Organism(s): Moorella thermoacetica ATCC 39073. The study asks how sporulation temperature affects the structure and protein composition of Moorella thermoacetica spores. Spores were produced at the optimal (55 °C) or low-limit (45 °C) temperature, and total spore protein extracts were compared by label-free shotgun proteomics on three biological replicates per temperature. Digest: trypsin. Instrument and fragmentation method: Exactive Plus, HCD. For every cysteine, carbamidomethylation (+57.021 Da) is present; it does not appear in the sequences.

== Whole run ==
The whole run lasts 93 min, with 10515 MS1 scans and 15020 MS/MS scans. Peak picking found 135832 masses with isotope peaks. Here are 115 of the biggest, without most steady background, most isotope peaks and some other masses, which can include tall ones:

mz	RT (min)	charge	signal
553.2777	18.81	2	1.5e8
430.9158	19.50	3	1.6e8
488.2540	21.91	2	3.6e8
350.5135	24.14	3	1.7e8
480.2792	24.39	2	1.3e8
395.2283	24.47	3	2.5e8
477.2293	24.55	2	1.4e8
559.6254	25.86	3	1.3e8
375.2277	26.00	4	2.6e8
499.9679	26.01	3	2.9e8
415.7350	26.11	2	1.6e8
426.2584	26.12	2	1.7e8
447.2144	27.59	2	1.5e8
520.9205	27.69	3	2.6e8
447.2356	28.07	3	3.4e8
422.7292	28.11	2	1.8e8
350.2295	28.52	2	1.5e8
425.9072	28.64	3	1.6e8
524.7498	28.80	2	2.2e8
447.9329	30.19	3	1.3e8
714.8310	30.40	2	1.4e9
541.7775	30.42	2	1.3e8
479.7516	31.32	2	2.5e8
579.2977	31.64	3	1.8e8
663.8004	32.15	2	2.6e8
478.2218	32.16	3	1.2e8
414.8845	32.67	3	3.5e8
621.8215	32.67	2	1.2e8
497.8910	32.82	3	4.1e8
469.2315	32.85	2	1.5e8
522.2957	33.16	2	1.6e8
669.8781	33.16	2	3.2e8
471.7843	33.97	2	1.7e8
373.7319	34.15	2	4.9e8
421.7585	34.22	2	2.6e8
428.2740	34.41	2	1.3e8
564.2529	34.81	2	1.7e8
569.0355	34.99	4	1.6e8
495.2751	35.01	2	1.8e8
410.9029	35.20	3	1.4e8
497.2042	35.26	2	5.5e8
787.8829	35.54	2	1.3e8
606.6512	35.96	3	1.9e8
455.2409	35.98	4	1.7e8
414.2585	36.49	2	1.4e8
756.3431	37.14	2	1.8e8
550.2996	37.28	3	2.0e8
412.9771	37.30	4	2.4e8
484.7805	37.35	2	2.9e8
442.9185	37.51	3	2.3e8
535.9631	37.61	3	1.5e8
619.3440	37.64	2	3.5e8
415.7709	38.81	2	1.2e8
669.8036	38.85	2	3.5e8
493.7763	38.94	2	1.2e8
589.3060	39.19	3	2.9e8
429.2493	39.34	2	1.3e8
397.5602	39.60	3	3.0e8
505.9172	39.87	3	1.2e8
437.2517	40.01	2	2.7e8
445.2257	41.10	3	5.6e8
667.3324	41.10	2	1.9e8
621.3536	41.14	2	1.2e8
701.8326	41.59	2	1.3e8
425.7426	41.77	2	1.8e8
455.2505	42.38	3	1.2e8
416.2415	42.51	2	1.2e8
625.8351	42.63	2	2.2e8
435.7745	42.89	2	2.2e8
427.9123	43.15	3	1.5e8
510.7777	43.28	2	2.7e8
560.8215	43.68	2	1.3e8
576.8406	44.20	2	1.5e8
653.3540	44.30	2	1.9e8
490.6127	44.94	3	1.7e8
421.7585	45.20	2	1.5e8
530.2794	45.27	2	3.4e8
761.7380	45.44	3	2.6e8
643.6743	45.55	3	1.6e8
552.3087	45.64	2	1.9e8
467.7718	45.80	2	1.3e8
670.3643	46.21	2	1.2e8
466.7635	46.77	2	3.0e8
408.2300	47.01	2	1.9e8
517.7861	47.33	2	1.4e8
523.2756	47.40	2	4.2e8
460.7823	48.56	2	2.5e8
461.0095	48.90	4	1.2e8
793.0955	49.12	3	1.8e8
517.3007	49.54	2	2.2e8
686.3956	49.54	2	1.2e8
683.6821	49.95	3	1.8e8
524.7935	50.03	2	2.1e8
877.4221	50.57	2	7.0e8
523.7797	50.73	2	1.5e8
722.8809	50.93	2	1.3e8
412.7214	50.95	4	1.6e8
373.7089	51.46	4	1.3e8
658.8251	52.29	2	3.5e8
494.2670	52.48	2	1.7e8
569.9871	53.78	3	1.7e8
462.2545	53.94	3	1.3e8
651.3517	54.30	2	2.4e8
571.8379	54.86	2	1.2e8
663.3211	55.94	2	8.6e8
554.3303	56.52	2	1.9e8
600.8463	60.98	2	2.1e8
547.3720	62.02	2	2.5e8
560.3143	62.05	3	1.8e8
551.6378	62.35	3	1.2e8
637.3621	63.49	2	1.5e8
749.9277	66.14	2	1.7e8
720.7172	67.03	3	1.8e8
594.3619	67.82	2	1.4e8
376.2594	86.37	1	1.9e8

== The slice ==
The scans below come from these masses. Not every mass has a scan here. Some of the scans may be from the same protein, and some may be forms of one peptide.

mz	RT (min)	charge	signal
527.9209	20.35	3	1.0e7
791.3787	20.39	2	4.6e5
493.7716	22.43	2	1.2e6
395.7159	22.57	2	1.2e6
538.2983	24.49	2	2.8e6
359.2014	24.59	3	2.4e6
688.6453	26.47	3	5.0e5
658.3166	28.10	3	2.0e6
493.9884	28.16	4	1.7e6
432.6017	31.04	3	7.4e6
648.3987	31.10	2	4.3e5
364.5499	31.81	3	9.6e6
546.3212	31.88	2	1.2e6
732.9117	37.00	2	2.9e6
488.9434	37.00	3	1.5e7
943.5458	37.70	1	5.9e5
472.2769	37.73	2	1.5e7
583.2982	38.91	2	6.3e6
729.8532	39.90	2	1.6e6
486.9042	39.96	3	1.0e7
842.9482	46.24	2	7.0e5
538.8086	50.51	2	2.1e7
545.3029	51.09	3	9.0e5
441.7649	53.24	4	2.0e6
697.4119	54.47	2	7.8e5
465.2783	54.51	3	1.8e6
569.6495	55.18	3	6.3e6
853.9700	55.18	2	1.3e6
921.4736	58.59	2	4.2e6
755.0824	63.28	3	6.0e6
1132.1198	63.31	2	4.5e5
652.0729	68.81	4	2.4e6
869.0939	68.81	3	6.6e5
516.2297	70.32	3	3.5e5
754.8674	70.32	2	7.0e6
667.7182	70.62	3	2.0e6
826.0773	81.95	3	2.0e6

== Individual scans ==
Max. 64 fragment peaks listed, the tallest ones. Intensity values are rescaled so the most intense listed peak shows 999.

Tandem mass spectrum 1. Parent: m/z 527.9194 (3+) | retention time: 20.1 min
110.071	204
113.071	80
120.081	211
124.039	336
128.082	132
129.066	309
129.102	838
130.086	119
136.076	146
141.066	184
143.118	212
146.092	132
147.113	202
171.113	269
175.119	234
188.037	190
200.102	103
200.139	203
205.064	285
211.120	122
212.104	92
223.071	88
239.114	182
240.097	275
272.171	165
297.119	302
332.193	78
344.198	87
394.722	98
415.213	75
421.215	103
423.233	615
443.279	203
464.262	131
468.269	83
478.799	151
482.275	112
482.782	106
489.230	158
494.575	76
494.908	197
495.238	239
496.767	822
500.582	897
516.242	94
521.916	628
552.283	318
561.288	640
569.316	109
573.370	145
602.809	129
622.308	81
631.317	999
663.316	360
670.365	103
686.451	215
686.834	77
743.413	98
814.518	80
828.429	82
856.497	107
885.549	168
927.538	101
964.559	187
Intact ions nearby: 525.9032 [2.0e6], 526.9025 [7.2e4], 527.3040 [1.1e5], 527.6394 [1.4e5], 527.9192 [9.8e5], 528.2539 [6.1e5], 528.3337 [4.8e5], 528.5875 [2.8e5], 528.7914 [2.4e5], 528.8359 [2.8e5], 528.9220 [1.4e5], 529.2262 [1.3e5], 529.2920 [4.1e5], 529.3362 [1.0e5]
Fragment ions:
* 175.119 = y1
* 272.171 = y2
* 344.198 = y6^2+
* 394.722 = y7^2+
* 423.233 = y8^2+
* 496.767 = y9^2+
* 561.288 = y10^2+
* 663.316 = y12^2+
* 468.269 = y4-17
* 569.316 = y5-17
* 670.365 = y6-17
* 828.429 = y8-17
* 552.283 = y10-18^2+
* 631.317 = y12-64^2+
* 239.114 = b2-18
* 240.097 = b2-17
* 297.119 = b3-17
* 521.916 = prec-18^3+
* 120.081 = imm F
Leading candidate: QQGM(ox)EFGTTTGRPR, 0.99
From: Adenylosuccinate synthetase (purA, Q2RG43)
Further peaks fit a co-eluting peptide: VAAQILKGQK (2+), giving y1 147.113, b2 171.113, y3 332.193, y5 573.370, y6 686.451, y7 814.518, y8 885.549

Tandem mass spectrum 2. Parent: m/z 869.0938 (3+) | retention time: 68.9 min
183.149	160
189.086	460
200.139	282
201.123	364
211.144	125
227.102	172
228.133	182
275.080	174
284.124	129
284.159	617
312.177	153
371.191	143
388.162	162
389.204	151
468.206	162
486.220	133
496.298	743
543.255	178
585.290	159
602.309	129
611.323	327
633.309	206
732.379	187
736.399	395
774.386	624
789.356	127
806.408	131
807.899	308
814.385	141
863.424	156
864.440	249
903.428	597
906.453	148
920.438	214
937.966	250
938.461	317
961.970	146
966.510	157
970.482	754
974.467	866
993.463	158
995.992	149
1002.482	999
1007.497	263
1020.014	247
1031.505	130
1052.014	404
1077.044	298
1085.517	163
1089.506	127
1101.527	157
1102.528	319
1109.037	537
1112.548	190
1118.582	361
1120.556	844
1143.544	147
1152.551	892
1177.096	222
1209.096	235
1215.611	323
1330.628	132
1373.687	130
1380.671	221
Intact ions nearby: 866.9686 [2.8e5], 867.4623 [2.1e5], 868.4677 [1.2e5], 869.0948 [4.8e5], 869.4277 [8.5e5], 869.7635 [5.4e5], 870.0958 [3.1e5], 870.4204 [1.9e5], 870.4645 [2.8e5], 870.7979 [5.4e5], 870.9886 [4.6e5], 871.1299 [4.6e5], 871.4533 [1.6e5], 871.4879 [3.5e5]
Fragment ions:
* 312.177 = y2
* 496.298 = y4
* 611.323 = y5
* 774.386 = y6
* 903.428 = y7
* 974.467 = y8
* 1102.528 = y9
* 1215.611 = y10
* 1330.628 = y11
* 807.899 = y13^2+
* 864.440 = y14^2+
* 937.966 = y15^2+
* 1002.482 = y16^2+
* 1052.014 = y17^2+
* 1109.037 = y18^2+
* 1152.551 = y19^2+
* 1209.096 = y20^2+
* 189.086 = b2
* 389.204 = b4
* 602.309 = b6
* 543.255 = y9-17^2+
* 970.482 = y16-64^2+
* 1020.014 = y17-64^2+
* 1077.044 = y18-64^2+
* 1120.556 = y19-64^2+
* 1143.544 = y19-18^2+
* 1177.096 = y20-64^2+
* 284.159 = b3-18
* 371.191 = b4-18
* 486.220 = b5-17
* 585.290 = b6-17
* 863.424 = prec-17^3+
* 201.123 = int(SL)
* 938.461 = y15^2+ iso1
Leading candidate: TSLSNVEM(ox)LRQDLQAEYDALHR, 0.99
From: Ferritin and Dps (Moth_0062, Q2RMD8)

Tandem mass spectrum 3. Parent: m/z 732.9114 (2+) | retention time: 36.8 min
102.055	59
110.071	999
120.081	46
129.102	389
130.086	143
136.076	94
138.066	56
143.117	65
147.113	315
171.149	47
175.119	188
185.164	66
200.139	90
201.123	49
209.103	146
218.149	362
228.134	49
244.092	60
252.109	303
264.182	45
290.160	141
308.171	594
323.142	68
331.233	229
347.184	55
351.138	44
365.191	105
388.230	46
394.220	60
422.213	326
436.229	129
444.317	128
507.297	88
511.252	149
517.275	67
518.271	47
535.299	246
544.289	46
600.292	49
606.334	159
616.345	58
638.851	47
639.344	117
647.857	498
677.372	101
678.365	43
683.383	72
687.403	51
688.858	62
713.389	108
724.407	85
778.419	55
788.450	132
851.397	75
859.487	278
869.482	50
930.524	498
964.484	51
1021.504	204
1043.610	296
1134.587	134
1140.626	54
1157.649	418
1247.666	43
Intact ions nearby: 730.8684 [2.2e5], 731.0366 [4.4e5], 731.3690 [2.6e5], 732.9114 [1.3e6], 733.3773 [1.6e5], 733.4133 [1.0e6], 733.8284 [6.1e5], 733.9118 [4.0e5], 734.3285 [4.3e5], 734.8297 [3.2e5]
Fragment ions:
* 147.113 = y1
* 218.149 = y2
* 331.233 = y3
* 444.317 = y4
* 687.403 = y6
* 788.450 = y7
* 859.487 = y8
* 930.524 = y9
* 1043.610 = y10
* 1157.649 = y11
* 647.857 = y12^2+
* 308.171 = b3
* 422.213 = b4
* 535.299 = b5
* 606.334 = b6
* 677.372 = b7
* 778.419 = b8
* 1021.504 = b10
* 511.252 = b10^2+
* 1134.587 = b11
* 1247.666 = b12
* 129.102 = y1-18
* 130.086 = y1-17
* 200.139 = y2-18
* 201.123 = y2-17
* 1140.626 = y11-17
* 638.851 = y12-18^2+
* 639.344 = y12-17^2+
* 290.160 = b3-18
* 518.271 = b5-17
* 143.117 = a2
* 394.220 = a4
* 209.103 = int(AH)
* 228.134 = int(NL)
* 244.092 = int(NE)
* 252.109 = int(HN)
* 365.191 = int(HNL)
* 436.229 = int(AHNL)
* 102.055 = imm E
* 110.071 = imm H
Leading candidate: VAHNLAATNELLAK, 0.99
From: Adenylosuccinate synthetase (purA, Q2RG43)

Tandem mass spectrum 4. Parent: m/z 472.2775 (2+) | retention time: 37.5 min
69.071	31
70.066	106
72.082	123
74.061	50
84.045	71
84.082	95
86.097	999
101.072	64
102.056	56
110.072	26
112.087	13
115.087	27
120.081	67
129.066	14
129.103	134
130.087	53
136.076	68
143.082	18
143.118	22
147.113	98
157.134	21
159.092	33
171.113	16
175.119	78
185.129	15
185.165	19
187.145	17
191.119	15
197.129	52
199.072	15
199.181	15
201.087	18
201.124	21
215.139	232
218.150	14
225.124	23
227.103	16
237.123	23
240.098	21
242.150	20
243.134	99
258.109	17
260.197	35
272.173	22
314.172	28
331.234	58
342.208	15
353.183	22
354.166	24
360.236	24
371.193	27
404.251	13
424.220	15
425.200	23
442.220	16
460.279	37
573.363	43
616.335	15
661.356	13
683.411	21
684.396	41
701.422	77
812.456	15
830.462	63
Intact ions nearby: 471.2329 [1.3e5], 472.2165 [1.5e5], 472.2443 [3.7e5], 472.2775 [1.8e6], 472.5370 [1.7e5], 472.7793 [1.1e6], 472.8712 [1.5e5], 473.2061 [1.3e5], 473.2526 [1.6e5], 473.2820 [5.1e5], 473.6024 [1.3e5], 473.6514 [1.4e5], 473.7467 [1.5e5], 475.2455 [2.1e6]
Fragment ions:
* 147.113 = y1
* 260.197 = y2
* 331.234 = y3
* 460.279 = y4
* 573.363 = y5
* 701.422 = y6
* 830.462 = y7
* 243.134 = b2
* 371.193 = b3
* 129.103 = y1-18
* 130.087 = y1-17
* 683.411 = y6-18
* 684.396 = y6-17
* 342.208 = y6-18^2+
* 812.456 = y7-18
* 225.124 = b2-18
* 353.183 = b3-18
* 354.166 = b3-17
* 215.139 = a2
* 157.134 = int(AL-28)
* 185.129 = int(AL)
* 201.087 = int(EA)
* 240.098 = int(EQ-18)
* 242.150 = int(QL)
* 258.109 = int(EQ)
* 314.172 = int(LEA)
* 84.045 = imm E-18
* 84.082 = imm K-17
* 86.097 = imm L/I
* 101.072 = imm Q
* 102.056 = imm E
Leading candidate: IEQLEALK, 0.99
From: Ferritin and Dps (Moth_0062, Q2RMD8)

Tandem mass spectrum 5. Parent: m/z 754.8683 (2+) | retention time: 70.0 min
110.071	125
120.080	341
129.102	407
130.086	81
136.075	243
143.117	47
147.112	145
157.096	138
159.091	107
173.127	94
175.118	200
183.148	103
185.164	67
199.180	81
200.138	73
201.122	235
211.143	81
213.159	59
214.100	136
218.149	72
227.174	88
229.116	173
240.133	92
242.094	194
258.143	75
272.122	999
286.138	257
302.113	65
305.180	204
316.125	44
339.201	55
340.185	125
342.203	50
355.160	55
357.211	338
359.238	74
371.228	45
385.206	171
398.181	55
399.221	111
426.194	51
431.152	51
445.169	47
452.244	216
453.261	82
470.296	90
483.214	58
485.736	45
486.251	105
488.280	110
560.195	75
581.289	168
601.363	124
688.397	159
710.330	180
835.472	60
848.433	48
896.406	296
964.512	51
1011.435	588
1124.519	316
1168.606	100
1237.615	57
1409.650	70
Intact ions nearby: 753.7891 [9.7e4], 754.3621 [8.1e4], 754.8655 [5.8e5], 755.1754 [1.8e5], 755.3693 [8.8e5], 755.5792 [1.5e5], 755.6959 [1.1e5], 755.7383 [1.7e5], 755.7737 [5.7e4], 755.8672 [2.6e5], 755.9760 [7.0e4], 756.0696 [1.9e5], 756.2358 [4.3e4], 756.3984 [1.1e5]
Fragment ions:
* 147.112 = y1
* 218.149 = y2
* 305.180 = y3
* 452.244 = y4
* 581.289 = y5
* 710.330 = y6
* 896.406 = y7
* 1011.435 = y8
* 1124.519 = y9
* 1409.650 = y12
* 157.096 = b2
* 272.122 = b3
* 385.206 = b4
* 130.086 = y1-17
* 200.138 = y2-18
* 201.122 = y2-17
* 129.102 = a2
* 357.211 = a4
* 199.180 = int(LL-28)
* 227.174 = int(LL)
* 229.116 = int(DL)
* 286.138 = int(GDL)
* 302.113 = int(DW)
* 316.125 = int(WE)
* 342.203 = int(DLL)
* 399.221 = int(GDLL)
* 431.152 = int(DWE)
* 445.169 = int(WEE)
* 560.195 = int(DWEE)
* 120.080 = imm F
* 159.091 = imm W
Leading candidate: VGDLLDWEEFSAK, 0.99
From: Adenylosuccinate synthetase (purA, Q2RG43)

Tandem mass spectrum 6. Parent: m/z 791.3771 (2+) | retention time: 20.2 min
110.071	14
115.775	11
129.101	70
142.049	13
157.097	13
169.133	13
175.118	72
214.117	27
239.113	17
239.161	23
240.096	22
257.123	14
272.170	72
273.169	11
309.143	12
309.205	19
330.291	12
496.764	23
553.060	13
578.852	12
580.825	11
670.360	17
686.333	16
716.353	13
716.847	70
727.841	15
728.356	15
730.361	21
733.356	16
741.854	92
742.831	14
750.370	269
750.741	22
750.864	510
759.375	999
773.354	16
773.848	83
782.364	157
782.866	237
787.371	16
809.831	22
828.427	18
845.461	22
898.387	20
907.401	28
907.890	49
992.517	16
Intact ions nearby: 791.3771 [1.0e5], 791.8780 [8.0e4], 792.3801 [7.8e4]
The same neutral mass as scan 1, at another charge and at about the same time. The peaks in common include scan 1's y1, y2 and y9^2+.
Fragment ions:
* 175.118 = y1
* 272.170 = y2
* 845.461 = y8
* 992.517 = y9
* 496.764 = y9^2+
* 257.123 = b2
* 670.360 = y6-17
* 828.427 = y8-17
* 239.113 = b2-18
* 240.096 = b2-17
* 759.375 = prec-64^2+
* 782.364 = prec-18^2+
* 782.866 = prec-17^2+
Leading candidate: QQGM(ox)EFGTTTGRPR, 0.90
From: Adenylosuccinate synthetase (purA, Q2RG43)

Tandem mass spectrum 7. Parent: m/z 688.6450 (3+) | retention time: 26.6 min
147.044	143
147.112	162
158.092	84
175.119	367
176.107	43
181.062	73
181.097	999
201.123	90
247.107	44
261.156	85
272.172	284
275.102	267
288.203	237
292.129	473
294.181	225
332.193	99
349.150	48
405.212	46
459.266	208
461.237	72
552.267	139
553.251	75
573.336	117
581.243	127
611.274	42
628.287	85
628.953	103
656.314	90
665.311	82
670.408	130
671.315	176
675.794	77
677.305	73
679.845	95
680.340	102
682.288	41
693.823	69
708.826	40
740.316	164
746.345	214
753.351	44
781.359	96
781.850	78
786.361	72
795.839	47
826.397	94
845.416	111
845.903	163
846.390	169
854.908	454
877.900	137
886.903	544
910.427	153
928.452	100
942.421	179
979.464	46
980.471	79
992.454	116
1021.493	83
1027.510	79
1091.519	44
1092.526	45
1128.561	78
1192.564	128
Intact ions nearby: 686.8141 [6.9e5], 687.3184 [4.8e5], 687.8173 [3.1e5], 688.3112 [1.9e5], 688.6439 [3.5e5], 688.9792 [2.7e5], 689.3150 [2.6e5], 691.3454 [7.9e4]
Fragment ions:
* 147.112 = y1
* 294.181 = y2
* 552.267 = y4
* 746.345 = y6
* 845.416 = y7
* 992.454 = y8
* 1091.519 = y9
* 1192.564 = y10
* 665.311 = y11^2+
* 693.823 = y12^2+
* 786.361 = y14^2+
* 886.903 = y17^2+
* 292.129 = b2
* 349.150 = b3
* 405.212 = y3-18
* 671.315 = y5-18
* 928.452 = y8-64
* 1128.561 = y10-64
* 656.314 = y11-18^2+
* 854.908 = y17-64^2+
* 877.900 = y17-18^2+
* 942.421 = y18-17^2+
* 275.102 = b2-17
* 1092.526 = y9 iso1
Leading candidate: YQGGSNAGHTVM(ox)VGHEEFK, 0.99
From: Adenylosuccinate synthetase (purA, Q2RG43)

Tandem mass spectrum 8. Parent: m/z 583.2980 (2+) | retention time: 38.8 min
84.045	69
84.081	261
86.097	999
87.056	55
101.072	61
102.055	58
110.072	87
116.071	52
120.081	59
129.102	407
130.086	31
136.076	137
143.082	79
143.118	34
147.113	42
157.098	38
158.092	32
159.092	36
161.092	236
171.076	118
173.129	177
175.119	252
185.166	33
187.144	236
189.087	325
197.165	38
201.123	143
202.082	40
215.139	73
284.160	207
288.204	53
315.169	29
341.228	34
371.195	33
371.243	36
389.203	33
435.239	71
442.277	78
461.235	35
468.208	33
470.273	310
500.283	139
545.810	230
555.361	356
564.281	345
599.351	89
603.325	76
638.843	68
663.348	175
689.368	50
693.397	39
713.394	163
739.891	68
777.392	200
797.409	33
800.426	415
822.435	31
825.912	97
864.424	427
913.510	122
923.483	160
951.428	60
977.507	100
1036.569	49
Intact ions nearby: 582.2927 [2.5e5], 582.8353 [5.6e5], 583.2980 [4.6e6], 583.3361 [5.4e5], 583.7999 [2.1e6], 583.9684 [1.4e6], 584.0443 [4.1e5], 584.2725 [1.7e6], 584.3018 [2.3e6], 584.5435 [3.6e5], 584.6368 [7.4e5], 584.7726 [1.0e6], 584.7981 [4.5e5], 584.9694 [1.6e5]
Fragment ions:
* 175.119 = y1
* 288.204 = y2
* 435.239 = y3
* 564.281 = y4
* 663.348 = y5
* 777.392 = y6
* 864.424 = y7
* 977.507 = y8
* 189.087 = b2
* 389.203 = b4
* 158.092 = y1-17
* 371.243 = y3-64
* 500.283 = y4-64
* 599.351 = y5-64
* 713.394 = y6-64
* 800.426 = y7-64
* 913.510 = y8-64
* 171.076 = b2-18
* 284.160 = b3-18
* 371.195 = b4-18
* 161.092 = a2
* 173.129 = int(SL-28)
* 201.123 = int(SL)
* 202.082 = int(SN)
* 315.169 = int(LSN)
* 84.045 = imm E-18
* 86.097 = imm L/I
* 87.056 = imm N
* 102.055 = imm E
Leading candidate: TSLSNVEM(ox)LR, 0.99
From: Ferritin and Dps (Moth_0062, Q2RMD8)

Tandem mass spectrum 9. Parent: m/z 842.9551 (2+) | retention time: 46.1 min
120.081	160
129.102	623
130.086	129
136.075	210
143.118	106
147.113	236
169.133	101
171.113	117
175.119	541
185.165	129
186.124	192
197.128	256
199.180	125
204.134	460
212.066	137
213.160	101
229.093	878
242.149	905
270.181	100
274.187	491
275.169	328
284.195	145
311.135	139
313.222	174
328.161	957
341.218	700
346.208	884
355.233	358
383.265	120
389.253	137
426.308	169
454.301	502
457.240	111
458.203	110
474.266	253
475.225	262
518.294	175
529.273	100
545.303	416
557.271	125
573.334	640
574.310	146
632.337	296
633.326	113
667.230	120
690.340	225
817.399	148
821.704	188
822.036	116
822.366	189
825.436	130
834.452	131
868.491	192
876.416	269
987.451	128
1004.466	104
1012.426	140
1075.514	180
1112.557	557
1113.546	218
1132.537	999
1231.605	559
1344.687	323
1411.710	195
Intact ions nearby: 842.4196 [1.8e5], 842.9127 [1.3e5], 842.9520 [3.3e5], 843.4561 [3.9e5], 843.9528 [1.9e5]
Fragment ions:
* 147.113 = y1
* 204.134 = y2
* 389.253 = y4
* 518.294 = y5
* 690.340 = y7
* 876.416 = y8
* 1075.514 = y10
* 1132.537 = y11
* 1231.605 = y12
* 1344.687 = y13
* 242.149 = b3
* 341.218 = b4
* 454.301 = b5
* 129.102 = y1-18
* 130.086 = y1-17
* 186.124 = y2-18
* 987.451 = y9-17
* 313.222 = a4
* 426.308 = a5
* 270.181 = int(AVV)
* 383.265 = int(AVVL)
Leading candidate: AAVVLVGAQWGDEGKGK, 0.99
From: Adenylosuccinate synthetase (purA, Q2RG43)

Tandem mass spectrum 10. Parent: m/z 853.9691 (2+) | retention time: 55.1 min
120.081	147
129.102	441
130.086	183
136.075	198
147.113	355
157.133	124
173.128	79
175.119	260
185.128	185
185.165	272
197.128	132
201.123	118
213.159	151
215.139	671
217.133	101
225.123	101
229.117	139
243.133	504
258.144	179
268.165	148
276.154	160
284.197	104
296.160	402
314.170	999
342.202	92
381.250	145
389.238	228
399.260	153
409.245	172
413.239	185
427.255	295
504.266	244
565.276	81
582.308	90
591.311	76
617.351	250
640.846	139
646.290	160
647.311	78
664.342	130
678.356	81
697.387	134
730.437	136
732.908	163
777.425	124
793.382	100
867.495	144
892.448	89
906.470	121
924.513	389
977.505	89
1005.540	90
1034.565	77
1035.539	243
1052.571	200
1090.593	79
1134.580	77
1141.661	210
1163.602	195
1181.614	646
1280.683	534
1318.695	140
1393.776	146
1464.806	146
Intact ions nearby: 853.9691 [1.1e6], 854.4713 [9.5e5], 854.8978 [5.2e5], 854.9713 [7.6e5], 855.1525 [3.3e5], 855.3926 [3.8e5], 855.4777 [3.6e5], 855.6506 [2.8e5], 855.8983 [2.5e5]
Fragment ions:
* 147.113 = y1
* 276.154 = y2
* 389.238 = y3
* 504.266 = y4
* 617.351 = y5
* 730.437 = y6
* 867.495 = y7
* 924.513 = y8
* 1052.571 = y9
* 1181.614 = y10
* 591.311 = y10^2+
* 1280.683 = y11
* 640.846 = y11^2+
* 1393.776 = y12
* 697.387 = y12^2+
* 1464.806 = y13
* 732.908 = y13^2+
* 243.133 = b2
* 314.170 = b3
* 427.255 = b4
* 977.505 = b9
* 1090.593 = b10
* 1318.695 = b12
* 129.102 = y1-18
* 130.086 = y1-17
* 258.144 = y2-18
* 1034.565 = y9-18
* 1035.539 = y9-17
* 1163.602 = y10-18
* 582.308 = y10-18^2+
* 225.123 = b2-18
* 296.160 = b3-18
* 409.245 = b4-18
* 215.139 = a2
* 399.260 = a4
* 157.133 = int(IA-28)
* 185.128 = int(IA)
* 185.165 = int(LV-28)
* 201.123 = int(VE-28)
* 213.159 = int(LV)
* 229.117 = int(VE)
* 284.197 = int(ALV)
* 342.202 = int(LVE)
* 413.239 = int(ALVE)
Leading candidate: EIALVEQGHIIDLEK, 0.99
From: Ferritin and Dps (Moth_0062, Q2RMD8)

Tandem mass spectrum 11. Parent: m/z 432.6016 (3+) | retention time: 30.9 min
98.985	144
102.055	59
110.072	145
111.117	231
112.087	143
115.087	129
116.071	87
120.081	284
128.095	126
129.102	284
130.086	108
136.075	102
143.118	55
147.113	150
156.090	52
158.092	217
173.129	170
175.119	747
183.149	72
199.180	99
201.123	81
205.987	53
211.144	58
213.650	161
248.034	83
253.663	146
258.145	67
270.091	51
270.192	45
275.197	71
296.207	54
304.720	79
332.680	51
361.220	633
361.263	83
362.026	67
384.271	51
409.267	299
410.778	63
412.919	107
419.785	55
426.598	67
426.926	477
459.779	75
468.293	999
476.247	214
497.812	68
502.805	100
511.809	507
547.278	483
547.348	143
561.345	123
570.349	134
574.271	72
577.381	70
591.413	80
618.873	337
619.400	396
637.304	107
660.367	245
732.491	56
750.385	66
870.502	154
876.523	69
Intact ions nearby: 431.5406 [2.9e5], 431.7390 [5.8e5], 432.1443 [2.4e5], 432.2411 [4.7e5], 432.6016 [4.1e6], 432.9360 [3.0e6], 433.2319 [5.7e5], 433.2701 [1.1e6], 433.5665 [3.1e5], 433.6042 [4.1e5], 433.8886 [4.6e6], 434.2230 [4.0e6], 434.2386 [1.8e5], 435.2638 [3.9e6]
Fragment ions:
* 175.119 = y1
* 361.220 = y3
* 476.247 = y4
* 547.278 = y5
* 660.367 = y6
* 870.502 = y8
* 570.349 = y10^2+
* 270.192 = b2
* 213.650 = b3^2+
* 410.778 = b7^2+
* 468.293 = b8^2+
* 511.809 = b9^2+
* 561.345 = b10^2+
* 158.092 = y1-17
* 409.267 = b3-17
* 253.663 = b4-17^2+
* 619.400 = b5-17
* 732.491 = b6-17
* 459.779 = b8-17^2+
* 502.805 = b9-18^2+
* 426.598 = prec-18^3+
* 426.926 = prec-17^3+
* 183.149 = int(PL-28)
* 211.144 = int(PL)
* 112.087 = imm R-17
Leading candidate: RLRPLIADSVR, 0.99
From: Adenylosuccinate synthetase (purA, Q2RG43)

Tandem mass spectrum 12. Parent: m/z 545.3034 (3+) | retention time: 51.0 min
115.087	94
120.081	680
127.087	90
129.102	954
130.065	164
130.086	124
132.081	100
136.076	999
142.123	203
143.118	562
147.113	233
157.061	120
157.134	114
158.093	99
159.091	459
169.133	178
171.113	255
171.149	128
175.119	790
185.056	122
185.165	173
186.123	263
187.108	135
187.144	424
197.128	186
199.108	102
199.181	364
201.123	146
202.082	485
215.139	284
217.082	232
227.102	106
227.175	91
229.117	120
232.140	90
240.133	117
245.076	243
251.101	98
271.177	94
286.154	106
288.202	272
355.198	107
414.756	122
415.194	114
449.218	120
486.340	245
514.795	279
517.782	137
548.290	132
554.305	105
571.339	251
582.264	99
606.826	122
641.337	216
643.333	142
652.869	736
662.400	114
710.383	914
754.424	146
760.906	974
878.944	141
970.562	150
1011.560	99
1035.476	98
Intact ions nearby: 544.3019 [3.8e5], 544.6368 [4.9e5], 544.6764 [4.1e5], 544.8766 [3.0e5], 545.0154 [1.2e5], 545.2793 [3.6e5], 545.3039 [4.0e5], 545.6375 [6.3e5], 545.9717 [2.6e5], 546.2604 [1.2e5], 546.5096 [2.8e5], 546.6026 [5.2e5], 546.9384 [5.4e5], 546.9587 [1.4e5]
Fragment ions:
* 175.119 = y1
* 288.202 = y2
* 486.340 = y4
* 414.756 = y7^2+
* 514.795 = y9^2+
* 571.339 = y10^2+
* 652.869 = y11^2+
* 710.383 = y12^2+
* 760.906 = y13^2+
* 215.139 = b2
* 158.093 = y1-17
* 271.177 = y2-17
* 1011.560 = y9-17
* 197.128 = b2-18
* 187.144 = a2
* 217.082 = int(TD)
* 136.076 = imm Y
Leading candidate: ITDYLAERADVVIR, 0.99
From: Adenylosuccinate synthetase (purA, Q2RG43)

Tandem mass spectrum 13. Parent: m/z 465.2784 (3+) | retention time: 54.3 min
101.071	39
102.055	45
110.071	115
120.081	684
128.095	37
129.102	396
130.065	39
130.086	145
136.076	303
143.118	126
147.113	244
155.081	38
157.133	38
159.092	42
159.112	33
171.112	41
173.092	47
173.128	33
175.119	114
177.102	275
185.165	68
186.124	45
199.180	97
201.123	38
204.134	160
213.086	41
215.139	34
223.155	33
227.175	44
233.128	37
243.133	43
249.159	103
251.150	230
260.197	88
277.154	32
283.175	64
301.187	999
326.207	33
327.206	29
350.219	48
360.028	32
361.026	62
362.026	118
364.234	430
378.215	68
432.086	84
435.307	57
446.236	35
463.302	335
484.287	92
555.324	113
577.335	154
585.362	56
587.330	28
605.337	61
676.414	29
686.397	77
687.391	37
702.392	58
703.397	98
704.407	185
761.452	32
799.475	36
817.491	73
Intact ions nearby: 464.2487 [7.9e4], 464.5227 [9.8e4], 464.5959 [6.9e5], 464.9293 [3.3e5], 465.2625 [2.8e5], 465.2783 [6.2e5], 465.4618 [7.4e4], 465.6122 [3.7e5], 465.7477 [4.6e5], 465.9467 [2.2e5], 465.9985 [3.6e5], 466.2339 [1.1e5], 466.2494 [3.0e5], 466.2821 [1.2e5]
Fragment ions:
* 147.113 = y1
* 204.134 = y2
* 301.187 = y3
* 577.335 = y5
* 251.150 = b2
* 364.234 = b3
* 463.302 = b4
* 704.407 = b7
* 817.491 = b8
* 129.102 = y1-18
* 130.086 = y1-17
* 186.124 = y2-18
* 283.175 = y3-18
* 446.236 = y4-18
* 686.397 = b7-18
* 799.475 = b8-18
* 223.155 = a2
* 435.307 = a4
* 676.414 = a7
* 143.118 = int(GI-28)
* 155.081 = int(PG)
* 171.112 = int(GI)
* 199.180 = int(IL-28)
* 227.175 = int(IL)
* 249.159 = int(LY-28)
* 277.154 = int(LY)
* 350.219 = int(HLV)
* 110.071 = imm H
* 136.076 = imm Y
Leading candidate: LHLVPSGILYPGK, 0.99
From: Adenylosuccinate synthetase (purA, Q2RG43)

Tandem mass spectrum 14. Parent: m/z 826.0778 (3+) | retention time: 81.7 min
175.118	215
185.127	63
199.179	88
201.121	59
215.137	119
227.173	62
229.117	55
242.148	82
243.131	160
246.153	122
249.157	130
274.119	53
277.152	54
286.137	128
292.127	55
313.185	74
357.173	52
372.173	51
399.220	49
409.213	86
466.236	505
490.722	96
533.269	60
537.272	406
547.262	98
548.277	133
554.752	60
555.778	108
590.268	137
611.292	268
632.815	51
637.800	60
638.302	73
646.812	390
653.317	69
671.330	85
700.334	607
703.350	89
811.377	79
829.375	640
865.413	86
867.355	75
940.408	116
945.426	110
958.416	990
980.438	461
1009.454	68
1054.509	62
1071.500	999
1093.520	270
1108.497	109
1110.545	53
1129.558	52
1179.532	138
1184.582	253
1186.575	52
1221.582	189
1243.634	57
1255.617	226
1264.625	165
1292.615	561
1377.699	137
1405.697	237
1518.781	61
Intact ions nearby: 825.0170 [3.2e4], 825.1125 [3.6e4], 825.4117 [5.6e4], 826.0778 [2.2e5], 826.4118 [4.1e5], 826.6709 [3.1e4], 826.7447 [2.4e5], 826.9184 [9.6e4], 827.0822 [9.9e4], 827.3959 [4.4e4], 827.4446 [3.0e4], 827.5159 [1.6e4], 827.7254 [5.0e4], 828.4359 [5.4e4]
Fragment ions:
* 175.118 = y1
* 246.153 = y2
* 409.213 = y3
* 466.236 = y4
* 537.272 = y5
* 700.334 = y6
* 829.375 = y7
* 958.416 = y8
* 1071.500 = y9
* 1184.582 = y10
* 1255.617 = y11
* 277.152 = b2
* 548.277 = b4
* 865.413 = b7
* 980.438 = b8
* 490.722 = b8^2+
* 1093.520 = b9
* 547.262 = b9^2+
* 1221.582 = b10
* 611.292 = b10^2+
* 1292.615 = b11
* 646.812 = b11^2+
* 1405.697 = b12
* 703.350 = b12^2+
* 1518.781 = b13
* 940.408 = y8-18
* 637.800 = b11-18^2+
* 638.302 = b11-17^2+
* 249.157 = a2
* 1264.625 = a11
* 1377.699 = a12
* 185.127 = int(AI)
* 199.179 = int(IL-28)
* 201.121 = int(DL-28)
* 215.137 = int(LE-28)
* 227.173 = int(IL)
* 229.117 = int(DL)
* 242.148 = int(LQ)
* 243.131 = int(LE)
* 292.127 = int(YAG)
* 313.185 = int(LQA)
* 357.173 = int(DLQ)
* 372.173 = int(LEE)
Leading candidate: IYDRPGYDLQAILEEYAGYAR, 0.99
From: Adenylosuccinate synthetase (purA, Q2RG43)

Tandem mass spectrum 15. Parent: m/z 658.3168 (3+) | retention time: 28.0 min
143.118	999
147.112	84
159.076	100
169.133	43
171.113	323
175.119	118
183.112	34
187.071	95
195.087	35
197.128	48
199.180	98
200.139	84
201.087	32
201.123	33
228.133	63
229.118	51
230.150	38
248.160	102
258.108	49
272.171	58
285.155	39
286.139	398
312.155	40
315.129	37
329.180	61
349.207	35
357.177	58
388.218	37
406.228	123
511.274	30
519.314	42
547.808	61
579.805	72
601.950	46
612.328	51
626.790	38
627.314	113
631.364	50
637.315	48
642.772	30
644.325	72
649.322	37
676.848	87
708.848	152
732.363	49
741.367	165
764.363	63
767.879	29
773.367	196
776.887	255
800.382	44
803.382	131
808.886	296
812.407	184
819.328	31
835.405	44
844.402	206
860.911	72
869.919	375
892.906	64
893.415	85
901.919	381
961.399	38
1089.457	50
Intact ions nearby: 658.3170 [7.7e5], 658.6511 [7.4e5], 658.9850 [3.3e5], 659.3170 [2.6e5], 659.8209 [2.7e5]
Fragment ions:
* 147.112 = y1
* 248.160 = y2
* 349.207 = y3
* 406.228 = y4
* 519.314 = y5
* 511.274 = y10^2+
* 579.805 = y11^2+
* 644.325 = y12^2+
* 708.848 = y13^2+
* 773.367 = y14^2+
* 808.886 = y15^2+
* 844.402 = y16^2+
* 901.919 = y17^2+
* 171.113 = b2
* 286.139 = b3
* 357.177 = b4
* 230.150 = y2-18
* 388.218 = y4-18
* 649.322 = y6-17
* 547.808 = y11-64^2+
* 612.328 = y12-64^2+
* 676.848 = y13-64^2+
* 741.367 = y14-64^2+
* 764.363 = y14-18^2+
* 776.887 = y15-64^2+
* 812.407 = y16-64^2+
* 835.405 = y16-18^2+
* 869.919 = y17-64^2+
* 892.906 = y17-18^2+
* 143.118 = a2
* 329.180 = a4
* 159.076 = int(GT)
* 187.071 = int(DA)
* 201.087 = int(AE)
* 201.123 = int(LD-28)
* 229.118 = int(LD)
* 258.108 = int(DAA)
* 893.415 = y17-18^2+ iso1
Leading candidate: GLDAAEEEHRGAAM(ox)IGTTK, 0.99
From: Adenylosuccinate synthetase (purA, Q2RG43)

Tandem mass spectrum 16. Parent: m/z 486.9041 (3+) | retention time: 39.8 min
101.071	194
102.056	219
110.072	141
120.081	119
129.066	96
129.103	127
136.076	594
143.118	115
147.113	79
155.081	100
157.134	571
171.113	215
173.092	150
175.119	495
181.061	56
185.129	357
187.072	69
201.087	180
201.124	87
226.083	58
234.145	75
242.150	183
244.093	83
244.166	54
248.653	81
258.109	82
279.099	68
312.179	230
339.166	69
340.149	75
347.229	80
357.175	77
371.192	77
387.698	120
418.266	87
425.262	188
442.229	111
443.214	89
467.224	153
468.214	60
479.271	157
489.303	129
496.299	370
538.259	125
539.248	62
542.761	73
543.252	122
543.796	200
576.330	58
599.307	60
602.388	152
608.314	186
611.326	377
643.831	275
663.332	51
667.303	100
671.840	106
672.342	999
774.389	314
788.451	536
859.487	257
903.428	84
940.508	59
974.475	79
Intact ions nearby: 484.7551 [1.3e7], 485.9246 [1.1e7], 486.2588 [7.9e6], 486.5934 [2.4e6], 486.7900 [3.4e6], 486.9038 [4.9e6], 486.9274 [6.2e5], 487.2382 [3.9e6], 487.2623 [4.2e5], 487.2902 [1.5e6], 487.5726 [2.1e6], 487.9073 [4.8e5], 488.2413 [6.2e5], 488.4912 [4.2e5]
Relative to scan 2, this peptide measures about 1146.57 Da lighter. Recurring here: that scan's y2, y4, y5, y6, y7 and y8.
Fragment ions:
* 175.119 = y1
* 312.179 = y2
* 425.262 = y3
* 496.299 = y4
* 248.653 = y4^2+
* 611.326 = y5
* 774.389 = y6
* 387.698 = y6^2+
* 903.428 = y7
* 974.475 = y8
* 608.314 = y10^2+
* 244.093 = b2
* 357.175 = b3
* 479.271 = y4-17
* 443.214 = y7-18^2+
* 542.761 = y9-18^2+
* 543.252 = y9-17^2+
* 599.307 = y10-18^2+
* 226.083 = b2-18
* 339.166 = b3-18
* 340.149 = b3-17
* 467.224 = b4-18
* 538.259 = b5-18
* 539.248 = b5-17
* 667.303 = b6-18
* 101.071 = a1
* 157.134 = int(AL-28)
* 173.092 = int(AE-28)
* 185.129 = int(AL)
* 187.072 = int(DA)
* 201.087 = int(AE)
* 242.150 = int(LQ)
* 279.099 = int(YD)
* 442.229 = int(LQAE)
* 102.056 = imm E
* 110.072 = imm H
* 136.076 = imm Y
Leading candidate: QDLQAEYDALHR, 0.99
From: Ferritin and Dps (Moth_0062, Q2RMD8)

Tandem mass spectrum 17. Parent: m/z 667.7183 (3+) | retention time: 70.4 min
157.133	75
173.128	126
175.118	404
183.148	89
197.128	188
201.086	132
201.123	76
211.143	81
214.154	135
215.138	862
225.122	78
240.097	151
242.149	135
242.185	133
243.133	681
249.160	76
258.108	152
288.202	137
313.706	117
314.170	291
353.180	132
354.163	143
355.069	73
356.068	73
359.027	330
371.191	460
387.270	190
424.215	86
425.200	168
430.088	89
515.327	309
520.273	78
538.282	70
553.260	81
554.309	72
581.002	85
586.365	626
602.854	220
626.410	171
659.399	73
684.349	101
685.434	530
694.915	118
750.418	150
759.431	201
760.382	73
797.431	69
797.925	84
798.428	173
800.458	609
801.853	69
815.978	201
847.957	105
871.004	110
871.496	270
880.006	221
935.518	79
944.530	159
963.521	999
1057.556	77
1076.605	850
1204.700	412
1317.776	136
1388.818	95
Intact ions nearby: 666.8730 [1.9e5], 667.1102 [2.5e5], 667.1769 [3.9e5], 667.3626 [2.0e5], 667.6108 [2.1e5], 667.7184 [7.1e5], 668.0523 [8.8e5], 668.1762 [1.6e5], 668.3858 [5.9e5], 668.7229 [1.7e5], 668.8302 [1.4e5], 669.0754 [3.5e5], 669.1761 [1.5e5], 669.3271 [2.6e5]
Relative to scan 4, the neutral mass is about 1057.59 Da heavier. Shared peaks include scan 4's b2 and b3. Moved by the same mass: that scan's y1 to 1204.700 (y10 here), y2 to 1317.776 (y11 here), y3 to 1388.818 (y12 here).
Fragment ions:
* 175.118 = y1
* 288.202 = y2
* 387.270 = y3
* 515.327 = y4
* 586.365 = y5
* 685.434 = y6
* 800.458 = y7
* 963.521 = y8
* 1076.605 = y9
* 1204.700 = y10
* 602.854 = y10^2+
* 1317.776 = y11
* 659.399 = y11^2+
* 1388.818 = y12
* 694.915 = y12^2+
* 759.431 = y13^2+
* 815.978 = y14^2+
* 880.006 = y15^2+
* 944.530 = y16^2+
* 243.133 = b2
* 371.191 = b3
* 684.349 = b6
* 797.431 = b7
* 871.004 = y15-18^2+
* 871.496 = y15-17^2+
* 935.518 = y16-18^2+
* 225.122 = b2-18
* 353.180 = b3-18
* 354.163 = b3-17
* 215.138 = a2
* 201.086 = int(EA)
* 214.154 = int(QL-28)
* 240.097 = int(EQ-18)
* 242.149 = int(QL)
* 242.185 = int(LK)
* 258.108 = int(EQ)
* 314.170 = int(LEA)
* 520.273 = int(KLYD)
Leading candidate: IEQLEALKLYDVAQVIR, 0.99
From: Ferritin and Dps (Moth_0062, Q2RMD8)

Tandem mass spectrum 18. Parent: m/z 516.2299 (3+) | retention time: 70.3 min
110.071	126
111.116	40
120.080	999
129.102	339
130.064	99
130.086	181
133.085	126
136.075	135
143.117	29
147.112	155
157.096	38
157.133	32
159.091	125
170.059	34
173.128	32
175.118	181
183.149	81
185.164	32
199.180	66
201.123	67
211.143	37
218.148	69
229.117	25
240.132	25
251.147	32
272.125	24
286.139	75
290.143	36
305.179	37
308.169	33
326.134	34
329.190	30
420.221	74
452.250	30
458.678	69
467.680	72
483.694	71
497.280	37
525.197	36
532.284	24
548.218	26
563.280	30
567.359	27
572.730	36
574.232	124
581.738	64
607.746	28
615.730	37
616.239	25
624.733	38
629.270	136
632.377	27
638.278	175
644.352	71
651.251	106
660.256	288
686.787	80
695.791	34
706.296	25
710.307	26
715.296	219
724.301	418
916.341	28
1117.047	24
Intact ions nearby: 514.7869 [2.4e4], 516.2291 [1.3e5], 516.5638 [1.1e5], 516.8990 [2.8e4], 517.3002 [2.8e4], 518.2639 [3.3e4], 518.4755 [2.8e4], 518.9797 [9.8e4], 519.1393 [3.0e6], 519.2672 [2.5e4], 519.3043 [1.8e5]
Relative to scan 5, this peptide measures about 37.95 Da heavier. Recurring here: scan 5's b2, b3, y1, y2, y3 and y4.
Fragment ions:
* 147.112 = y1
* 218.148 = y2
* 305.179 = y3
* 452.250 = y4
* 467.680 = y7^2+
* 525.197 = y8^2+
* 581.738 = y9^2+
* 638.278 = y10^2+
* 695.791 = y11^2+
* 724.301 = y12^2+
* 157.096 = b2
* 272.125 = b3
* 130.086 = y1-17
* 201.123 = y2-17
* 563.280 = y5-18
* 916.341 = y7-18
* 458.678 = y7-18^2+
* 572.730 = y9-18^2+
* 629.270 = y10-18^2+
* 686.787 = y11-18^2+
* 715.296 = y12-18^2+
* 129.102 = a2
* 229.117 = int(DL)
* 286.139 = int(GDL)
* 120.080 = imm F
* 159.091 = imm W
Leading candidate: VGDLLDWEEFSAK plus a calcium ion in place of two protons (+37.947 Da), site not determined, 0.90
From: Adenylosuccinate synthetase (purA, Q2RG43)

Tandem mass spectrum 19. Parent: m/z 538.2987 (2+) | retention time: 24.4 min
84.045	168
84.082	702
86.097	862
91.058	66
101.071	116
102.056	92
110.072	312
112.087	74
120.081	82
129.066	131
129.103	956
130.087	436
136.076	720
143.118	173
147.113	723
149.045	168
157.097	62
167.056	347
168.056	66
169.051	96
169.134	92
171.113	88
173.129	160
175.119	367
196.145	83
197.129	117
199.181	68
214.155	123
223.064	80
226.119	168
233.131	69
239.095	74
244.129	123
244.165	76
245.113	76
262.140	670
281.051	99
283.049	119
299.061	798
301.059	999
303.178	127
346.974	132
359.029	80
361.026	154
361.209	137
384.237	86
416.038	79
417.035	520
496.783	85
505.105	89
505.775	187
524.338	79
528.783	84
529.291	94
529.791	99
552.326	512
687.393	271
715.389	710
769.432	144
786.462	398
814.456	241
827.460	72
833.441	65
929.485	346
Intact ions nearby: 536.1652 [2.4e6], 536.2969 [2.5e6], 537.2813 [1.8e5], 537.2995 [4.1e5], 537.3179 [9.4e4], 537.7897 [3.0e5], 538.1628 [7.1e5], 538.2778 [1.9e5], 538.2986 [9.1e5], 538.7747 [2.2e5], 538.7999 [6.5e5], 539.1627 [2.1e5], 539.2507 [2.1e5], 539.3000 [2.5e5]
Fragment ions:
* 147.113 = y1
* 262.140 = y2
* 361.209 = y3
* 384.237 = b4
* 552.326 = b6
* 715.389 = b7
* 814.456 = b8
* 929.485 = b9
* 129.103 = y1-18
* 130.087 = y1-17
* 244.129 = y2-18
* 245.113 = y2-17
* 687.393 = a7
* 786.462 = a8
* 529.291 = prec-18^2+
* 226.119 = int(GPA)
* 84.082 = imm K-17
* 86.097 = imm L/I
* 112.087 = imm R-17
* 136.076 = imm Y
* 529.791 = prec-18^2+ iso1
Leading candidate: RGIGPAYVDK, 0.99
From: Adenylosuccinate synthetase (purA, Q2RG43)

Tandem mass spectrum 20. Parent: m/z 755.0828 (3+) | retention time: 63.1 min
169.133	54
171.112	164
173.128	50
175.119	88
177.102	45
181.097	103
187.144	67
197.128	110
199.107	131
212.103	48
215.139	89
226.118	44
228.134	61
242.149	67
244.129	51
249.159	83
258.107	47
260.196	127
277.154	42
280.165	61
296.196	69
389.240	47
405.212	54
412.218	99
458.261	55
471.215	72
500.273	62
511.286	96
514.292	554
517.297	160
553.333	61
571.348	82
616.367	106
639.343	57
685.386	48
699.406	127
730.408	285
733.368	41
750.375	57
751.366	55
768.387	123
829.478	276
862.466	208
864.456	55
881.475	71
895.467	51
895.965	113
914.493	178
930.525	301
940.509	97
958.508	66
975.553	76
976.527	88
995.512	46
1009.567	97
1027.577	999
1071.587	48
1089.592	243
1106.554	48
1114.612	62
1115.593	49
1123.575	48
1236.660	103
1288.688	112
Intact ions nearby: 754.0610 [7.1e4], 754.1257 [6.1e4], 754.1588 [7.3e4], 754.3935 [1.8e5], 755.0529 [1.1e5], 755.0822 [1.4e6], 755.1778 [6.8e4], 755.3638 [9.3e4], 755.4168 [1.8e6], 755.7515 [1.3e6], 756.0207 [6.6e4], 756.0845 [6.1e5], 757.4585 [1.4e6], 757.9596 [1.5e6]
Fragment ions:
* 260.196 = y2
* 389.240 = y3
* 517.297 = y4
* 616.367 = y5
* 730.408 = y6
* 829.478 = y7
* 930.525 = y8
* 1027.577 = y9
* 514.292 = y9^2+
* 1288.688 = y12
* 215.139 = b2
* 458.261 = b4
* 571.348 = b5
* 699.406 = b6
* 862.466 = b7
* 975.553 = b8
* 1089.592 = b10
* 1236.660 = b11
* 500.273 = y4-17
* 1009.567 = y9-18
* 197.128 = b2-18
* 553.333 = b5-18
* 1071.587 = b10-18
* 187.144 = a2
* 171.112 = int(LG)
* 181.097 = int(PT-18)
* 199.107 = int(PT)
* 228.134 = int(VQ)
* 242.149 = int(IQ)
* 244.129 = int(DK)
* 249.159 = int(YL-28)
* 258.107 = int(QE)
* 277.154 = int(YL)
* 405.212 = int(IQY)
* 412.218 = int(PTVN)
* 511.286 = int(PTVNV)
* 639.343 = int(PTVNVQ)
Leading candidate: LTDKIQYLGGFPTVNVQEIK, 0.99
From: Ferritin and Dps (Moth_0062, Q2RMD8)

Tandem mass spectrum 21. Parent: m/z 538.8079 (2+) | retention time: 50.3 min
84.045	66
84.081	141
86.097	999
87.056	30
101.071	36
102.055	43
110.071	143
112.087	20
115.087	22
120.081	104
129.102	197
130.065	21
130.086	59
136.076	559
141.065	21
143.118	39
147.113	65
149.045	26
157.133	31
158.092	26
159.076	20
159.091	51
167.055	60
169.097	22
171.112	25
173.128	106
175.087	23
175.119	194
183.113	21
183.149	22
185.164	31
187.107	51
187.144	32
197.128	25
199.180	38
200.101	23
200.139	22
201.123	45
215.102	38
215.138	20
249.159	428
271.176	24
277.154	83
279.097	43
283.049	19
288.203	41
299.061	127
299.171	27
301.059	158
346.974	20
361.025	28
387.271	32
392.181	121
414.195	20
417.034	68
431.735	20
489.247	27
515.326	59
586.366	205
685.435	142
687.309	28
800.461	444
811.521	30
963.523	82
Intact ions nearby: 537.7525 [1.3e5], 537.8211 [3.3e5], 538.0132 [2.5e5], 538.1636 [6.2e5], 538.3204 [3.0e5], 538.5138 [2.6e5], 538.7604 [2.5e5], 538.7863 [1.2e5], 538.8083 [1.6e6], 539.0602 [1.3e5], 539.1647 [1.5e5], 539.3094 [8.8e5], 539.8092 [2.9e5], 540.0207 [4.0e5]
Against scan 17, this peptide measures about 924.53 Da lighter. Recurring here: scan 17's y1, y2, y3, y4, y5, y6, y7 and y8.
Fragment ions:
* 175.119 = y1
* 288.203 = y2
* 387.271 = y3
* 515.326 = y4
* 586.366 = y5
* 685.435 = y6
* 800.461 = y7
* 963.523 = y8
* 277.154 = b2
* 392.181 = b3
* 158.092 = y1-17
* 271.176 = y2-17
* 249.159 = a2
* 143.118 = int(VA-28)
* 171.112 = int(VA)
* 187.107 = int(DV-28)
* 200.101 = int(AQ)
* 215.102 = int(DV)
* 279.097 = int(YD)
* 299.171 = int(VAQ)
* 414.195 = int(DVAQ)
* 84.045 = imm Q-17
* 86.097 = imm L/I
* 101.071 = imm Q
* 112.087 = imm R-17
* 136.076 = imm Y
Leading candidate: LYDVAQVIR, 0.99
From: Ferritin and Dps (Moth_0062, Q2RMD8)

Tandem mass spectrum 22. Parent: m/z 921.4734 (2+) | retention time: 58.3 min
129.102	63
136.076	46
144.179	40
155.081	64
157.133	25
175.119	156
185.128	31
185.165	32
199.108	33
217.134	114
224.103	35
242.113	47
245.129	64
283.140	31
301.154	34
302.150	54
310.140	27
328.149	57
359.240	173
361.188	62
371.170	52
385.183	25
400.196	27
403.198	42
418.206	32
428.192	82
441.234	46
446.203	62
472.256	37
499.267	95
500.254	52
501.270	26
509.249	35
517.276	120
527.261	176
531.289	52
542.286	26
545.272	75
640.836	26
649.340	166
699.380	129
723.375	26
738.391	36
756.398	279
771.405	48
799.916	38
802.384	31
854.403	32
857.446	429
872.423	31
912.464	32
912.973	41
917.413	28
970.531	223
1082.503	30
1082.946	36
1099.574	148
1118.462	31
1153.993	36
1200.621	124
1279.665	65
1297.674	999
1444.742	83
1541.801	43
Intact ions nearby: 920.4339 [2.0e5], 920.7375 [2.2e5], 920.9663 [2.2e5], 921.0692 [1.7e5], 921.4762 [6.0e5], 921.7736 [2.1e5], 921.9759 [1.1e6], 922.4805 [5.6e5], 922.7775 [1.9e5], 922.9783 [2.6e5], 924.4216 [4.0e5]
Fragment ions:
* 175.119 = y1
* 359.240 = y3
* 531.289 = y5
* 699.380 = y7
* 756.398 = y8
* 857.446 = y9
* 970.531 = y10
* 1099.574 = y11
* 1200.621 = y12
* 1297.674 = y13
* 649.340 = y13^2+
* 1444.742 = y14
* 1541.801 = y15
* 771.405 = y15^2+
* 799.916 = y16^2+
* 301.154 = b4
* 545.272 = b6
* 872.423 = b9
* 738.391 = y8-18
* 1279.665 = y13-18
* 283.140 = b4-18
* 527.261 = b6-18
* 854.403 = b9-18
* 129.102 = a2
* 517.276 = a6
* 912.464 = prec-18^2+
* 155.081 = int(GP)
* 157.133 = int(AL-28)
* 185.128 = int(AL)
* 199.108 = int(PT)
* 217.134 = int(PF-28)
* 224.103 = int(SGP-18)
* 242.113 = int(SGP)
* 245.129 = int(PF)
* 302.150 = int(GPF)
* 310.140 = int(PTE-18)
* 328.149 = int(PTE)
* 441.234 = int(PTEI)
* 542.286 = int(PTEIT)
* 912.973 = prec-18^2+ iso1
Leading candidate: VGSGPFPTEITGPAGDALR, 0.99
From: Adenylosuccinate synthetase (purA, Q2RG43)

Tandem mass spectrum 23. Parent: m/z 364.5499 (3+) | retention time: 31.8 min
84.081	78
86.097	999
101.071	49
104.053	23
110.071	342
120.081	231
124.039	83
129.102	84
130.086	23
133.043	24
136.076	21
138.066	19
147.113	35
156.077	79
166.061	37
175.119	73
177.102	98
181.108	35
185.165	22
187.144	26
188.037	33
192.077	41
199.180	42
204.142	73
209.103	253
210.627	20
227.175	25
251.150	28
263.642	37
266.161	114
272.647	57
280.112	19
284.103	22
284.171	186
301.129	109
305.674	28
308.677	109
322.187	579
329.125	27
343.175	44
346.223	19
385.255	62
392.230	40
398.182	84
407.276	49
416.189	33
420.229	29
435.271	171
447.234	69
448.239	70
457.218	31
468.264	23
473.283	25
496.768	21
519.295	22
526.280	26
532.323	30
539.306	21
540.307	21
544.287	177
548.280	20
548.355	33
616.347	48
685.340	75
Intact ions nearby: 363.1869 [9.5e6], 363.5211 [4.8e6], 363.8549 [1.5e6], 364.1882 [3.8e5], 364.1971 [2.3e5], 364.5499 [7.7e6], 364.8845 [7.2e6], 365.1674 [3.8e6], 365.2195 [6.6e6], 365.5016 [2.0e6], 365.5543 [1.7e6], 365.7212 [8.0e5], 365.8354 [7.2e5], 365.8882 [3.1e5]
Fragment ions:
* 147.113 = y1
* 284.171 = y2
* 447.234 = y3
* 544.287 = y4
* 272.647 = y4^2+
* 209.103 = b2
* 322.187 = b3
* 435.271 = b4
* 548.355 = b5
* 129.102 = y1-18
* 130.086 = y1-17
* 266.161 = y2-18
* 526.280 = y4-18
* 181.108 = a2
* 407.276 = a4
* 199.180 = int(LI-28)
* 227.175 = int(LI)
* 251.150 = int(HL)
* 301.129 = int(YH)
* 398.182 = int(PYH)
* 84.081 = imm K-17
* 86.097 = imm L/I
* 110.071 = imm H
* 136.076 = imm Y
Leading candidate: AHLILPYHK, 0.99
From: Adenylosuccinate synthetase (purA, Q2RG43)

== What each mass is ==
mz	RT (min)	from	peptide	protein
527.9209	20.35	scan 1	QQGM(ox)EFGTTTGRPR	purA
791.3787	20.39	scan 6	QQGM(ox)EFGTTTGRPR	purA
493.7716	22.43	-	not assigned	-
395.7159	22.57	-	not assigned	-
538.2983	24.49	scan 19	RGIGPAYVDK	purA
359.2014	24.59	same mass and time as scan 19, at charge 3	RGIGPAYVDK	purA
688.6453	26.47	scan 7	YQGGSNAGHTVM(ox)VGHEEFK	purA
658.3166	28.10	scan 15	GLDAAEEEHRGAAM(ox)IGTTK	purA
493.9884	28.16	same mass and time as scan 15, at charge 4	GLDAAEEEHRGAAM(ox)IGTTK	purA
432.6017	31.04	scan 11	RLRPLIADSVR	purA
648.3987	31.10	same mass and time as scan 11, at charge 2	RLRPLIADSVR	purA
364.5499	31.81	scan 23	AHLILPYHK	purA
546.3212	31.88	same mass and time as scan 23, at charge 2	AHLILPYHK	purA
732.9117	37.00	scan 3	VAHNLAATNELLAK	purA
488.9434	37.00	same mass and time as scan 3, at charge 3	VAHNLAATNELLAK	purA
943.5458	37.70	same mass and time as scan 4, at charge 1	IEQLEALK	Ferritin and Dps (Q2RMD8)
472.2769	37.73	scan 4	IEQLEALK	Ferritin and Dps (Q2RMD8)
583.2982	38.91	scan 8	TSLSNVEM(ox)LR	Ferritin and Dps (Q2RMD8)
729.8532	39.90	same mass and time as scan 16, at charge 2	QDLQAEYDALHR	Ferritin and Dps (Q2RMD8)
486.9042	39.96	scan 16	QDLQAEYDALHR	Ferritin and Dps (Q2RMD8)
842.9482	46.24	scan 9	AAVVLVGAQWGDEGKGK	purA
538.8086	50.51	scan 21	LYDVAQVIR	Ferritin and Dps (Q2RMD8)
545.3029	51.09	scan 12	ITDYLAERADVVIR	purA
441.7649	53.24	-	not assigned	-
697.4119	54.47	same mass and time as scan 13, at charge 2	LHLVPSGILYPGK	purA
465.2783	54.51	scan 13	LHLVPSGILYPGK	purA
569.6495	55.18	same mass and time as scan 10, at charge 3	EIALVEQGHIIDLEK	Ferritin and Dps (Q2RMD8)
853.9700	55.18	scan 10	EIALVEQGHIIDLEK	Ferritin and Dps (Q2RMD8)
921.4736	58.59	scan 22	VGSGPFPTEITGPAGDALR	purA
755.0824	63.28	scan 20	LTDKIQYLGGFPTVNVQEIK	Ferritin and Dps (Q2RMD8)
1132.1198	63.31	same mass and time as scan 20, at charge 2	LTDKIQYLGGFPTVNVQEIK	Ferritin and Dps (Q2RMD8)
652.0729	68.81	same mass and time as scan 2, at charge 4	TSLSNVEM(ox)LRQDLQAEYDALHR	Ferritin and Dps (Q2RMD8)
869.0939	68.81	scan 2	TSLSNVEM(ox)LRQDLQAEYDALHR	Ferritin and Dps (Q2RMD8)
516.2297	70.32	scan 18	VGDLLDWEEFSAK and a calcium ion in place of two protons (+37.947 Da), position not fixed by the fragments	purA
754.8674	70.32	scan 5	VGDLLDWEEFSAK	purA
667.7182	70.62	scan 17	IEQLEALKLYDVAQVIR	Ferritin and Dps (Q2RMD8)
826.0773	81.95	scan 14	IYDRPGYDLQAILEEYAGYAR	purA

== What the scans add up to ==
- Scans 1, 3, 5, 6, 7, 9, 11, 12, 13, 14, 15, 18, 19, 22 and 23: 13 peptides of Adenylosuccinate synthetase (purA, Q2RG43). These scans cover residues 2-64, 102-139, 147-205 and 272-304 of its 427 residues.
- Scans 2, 4, 8, 10, 16, 17, 20 and 21: 8 peptides of Ferritin and Dps (Moth_0062, Q2RMD8). These scans cover residues 57-98 and 103-134 of its 142 residues.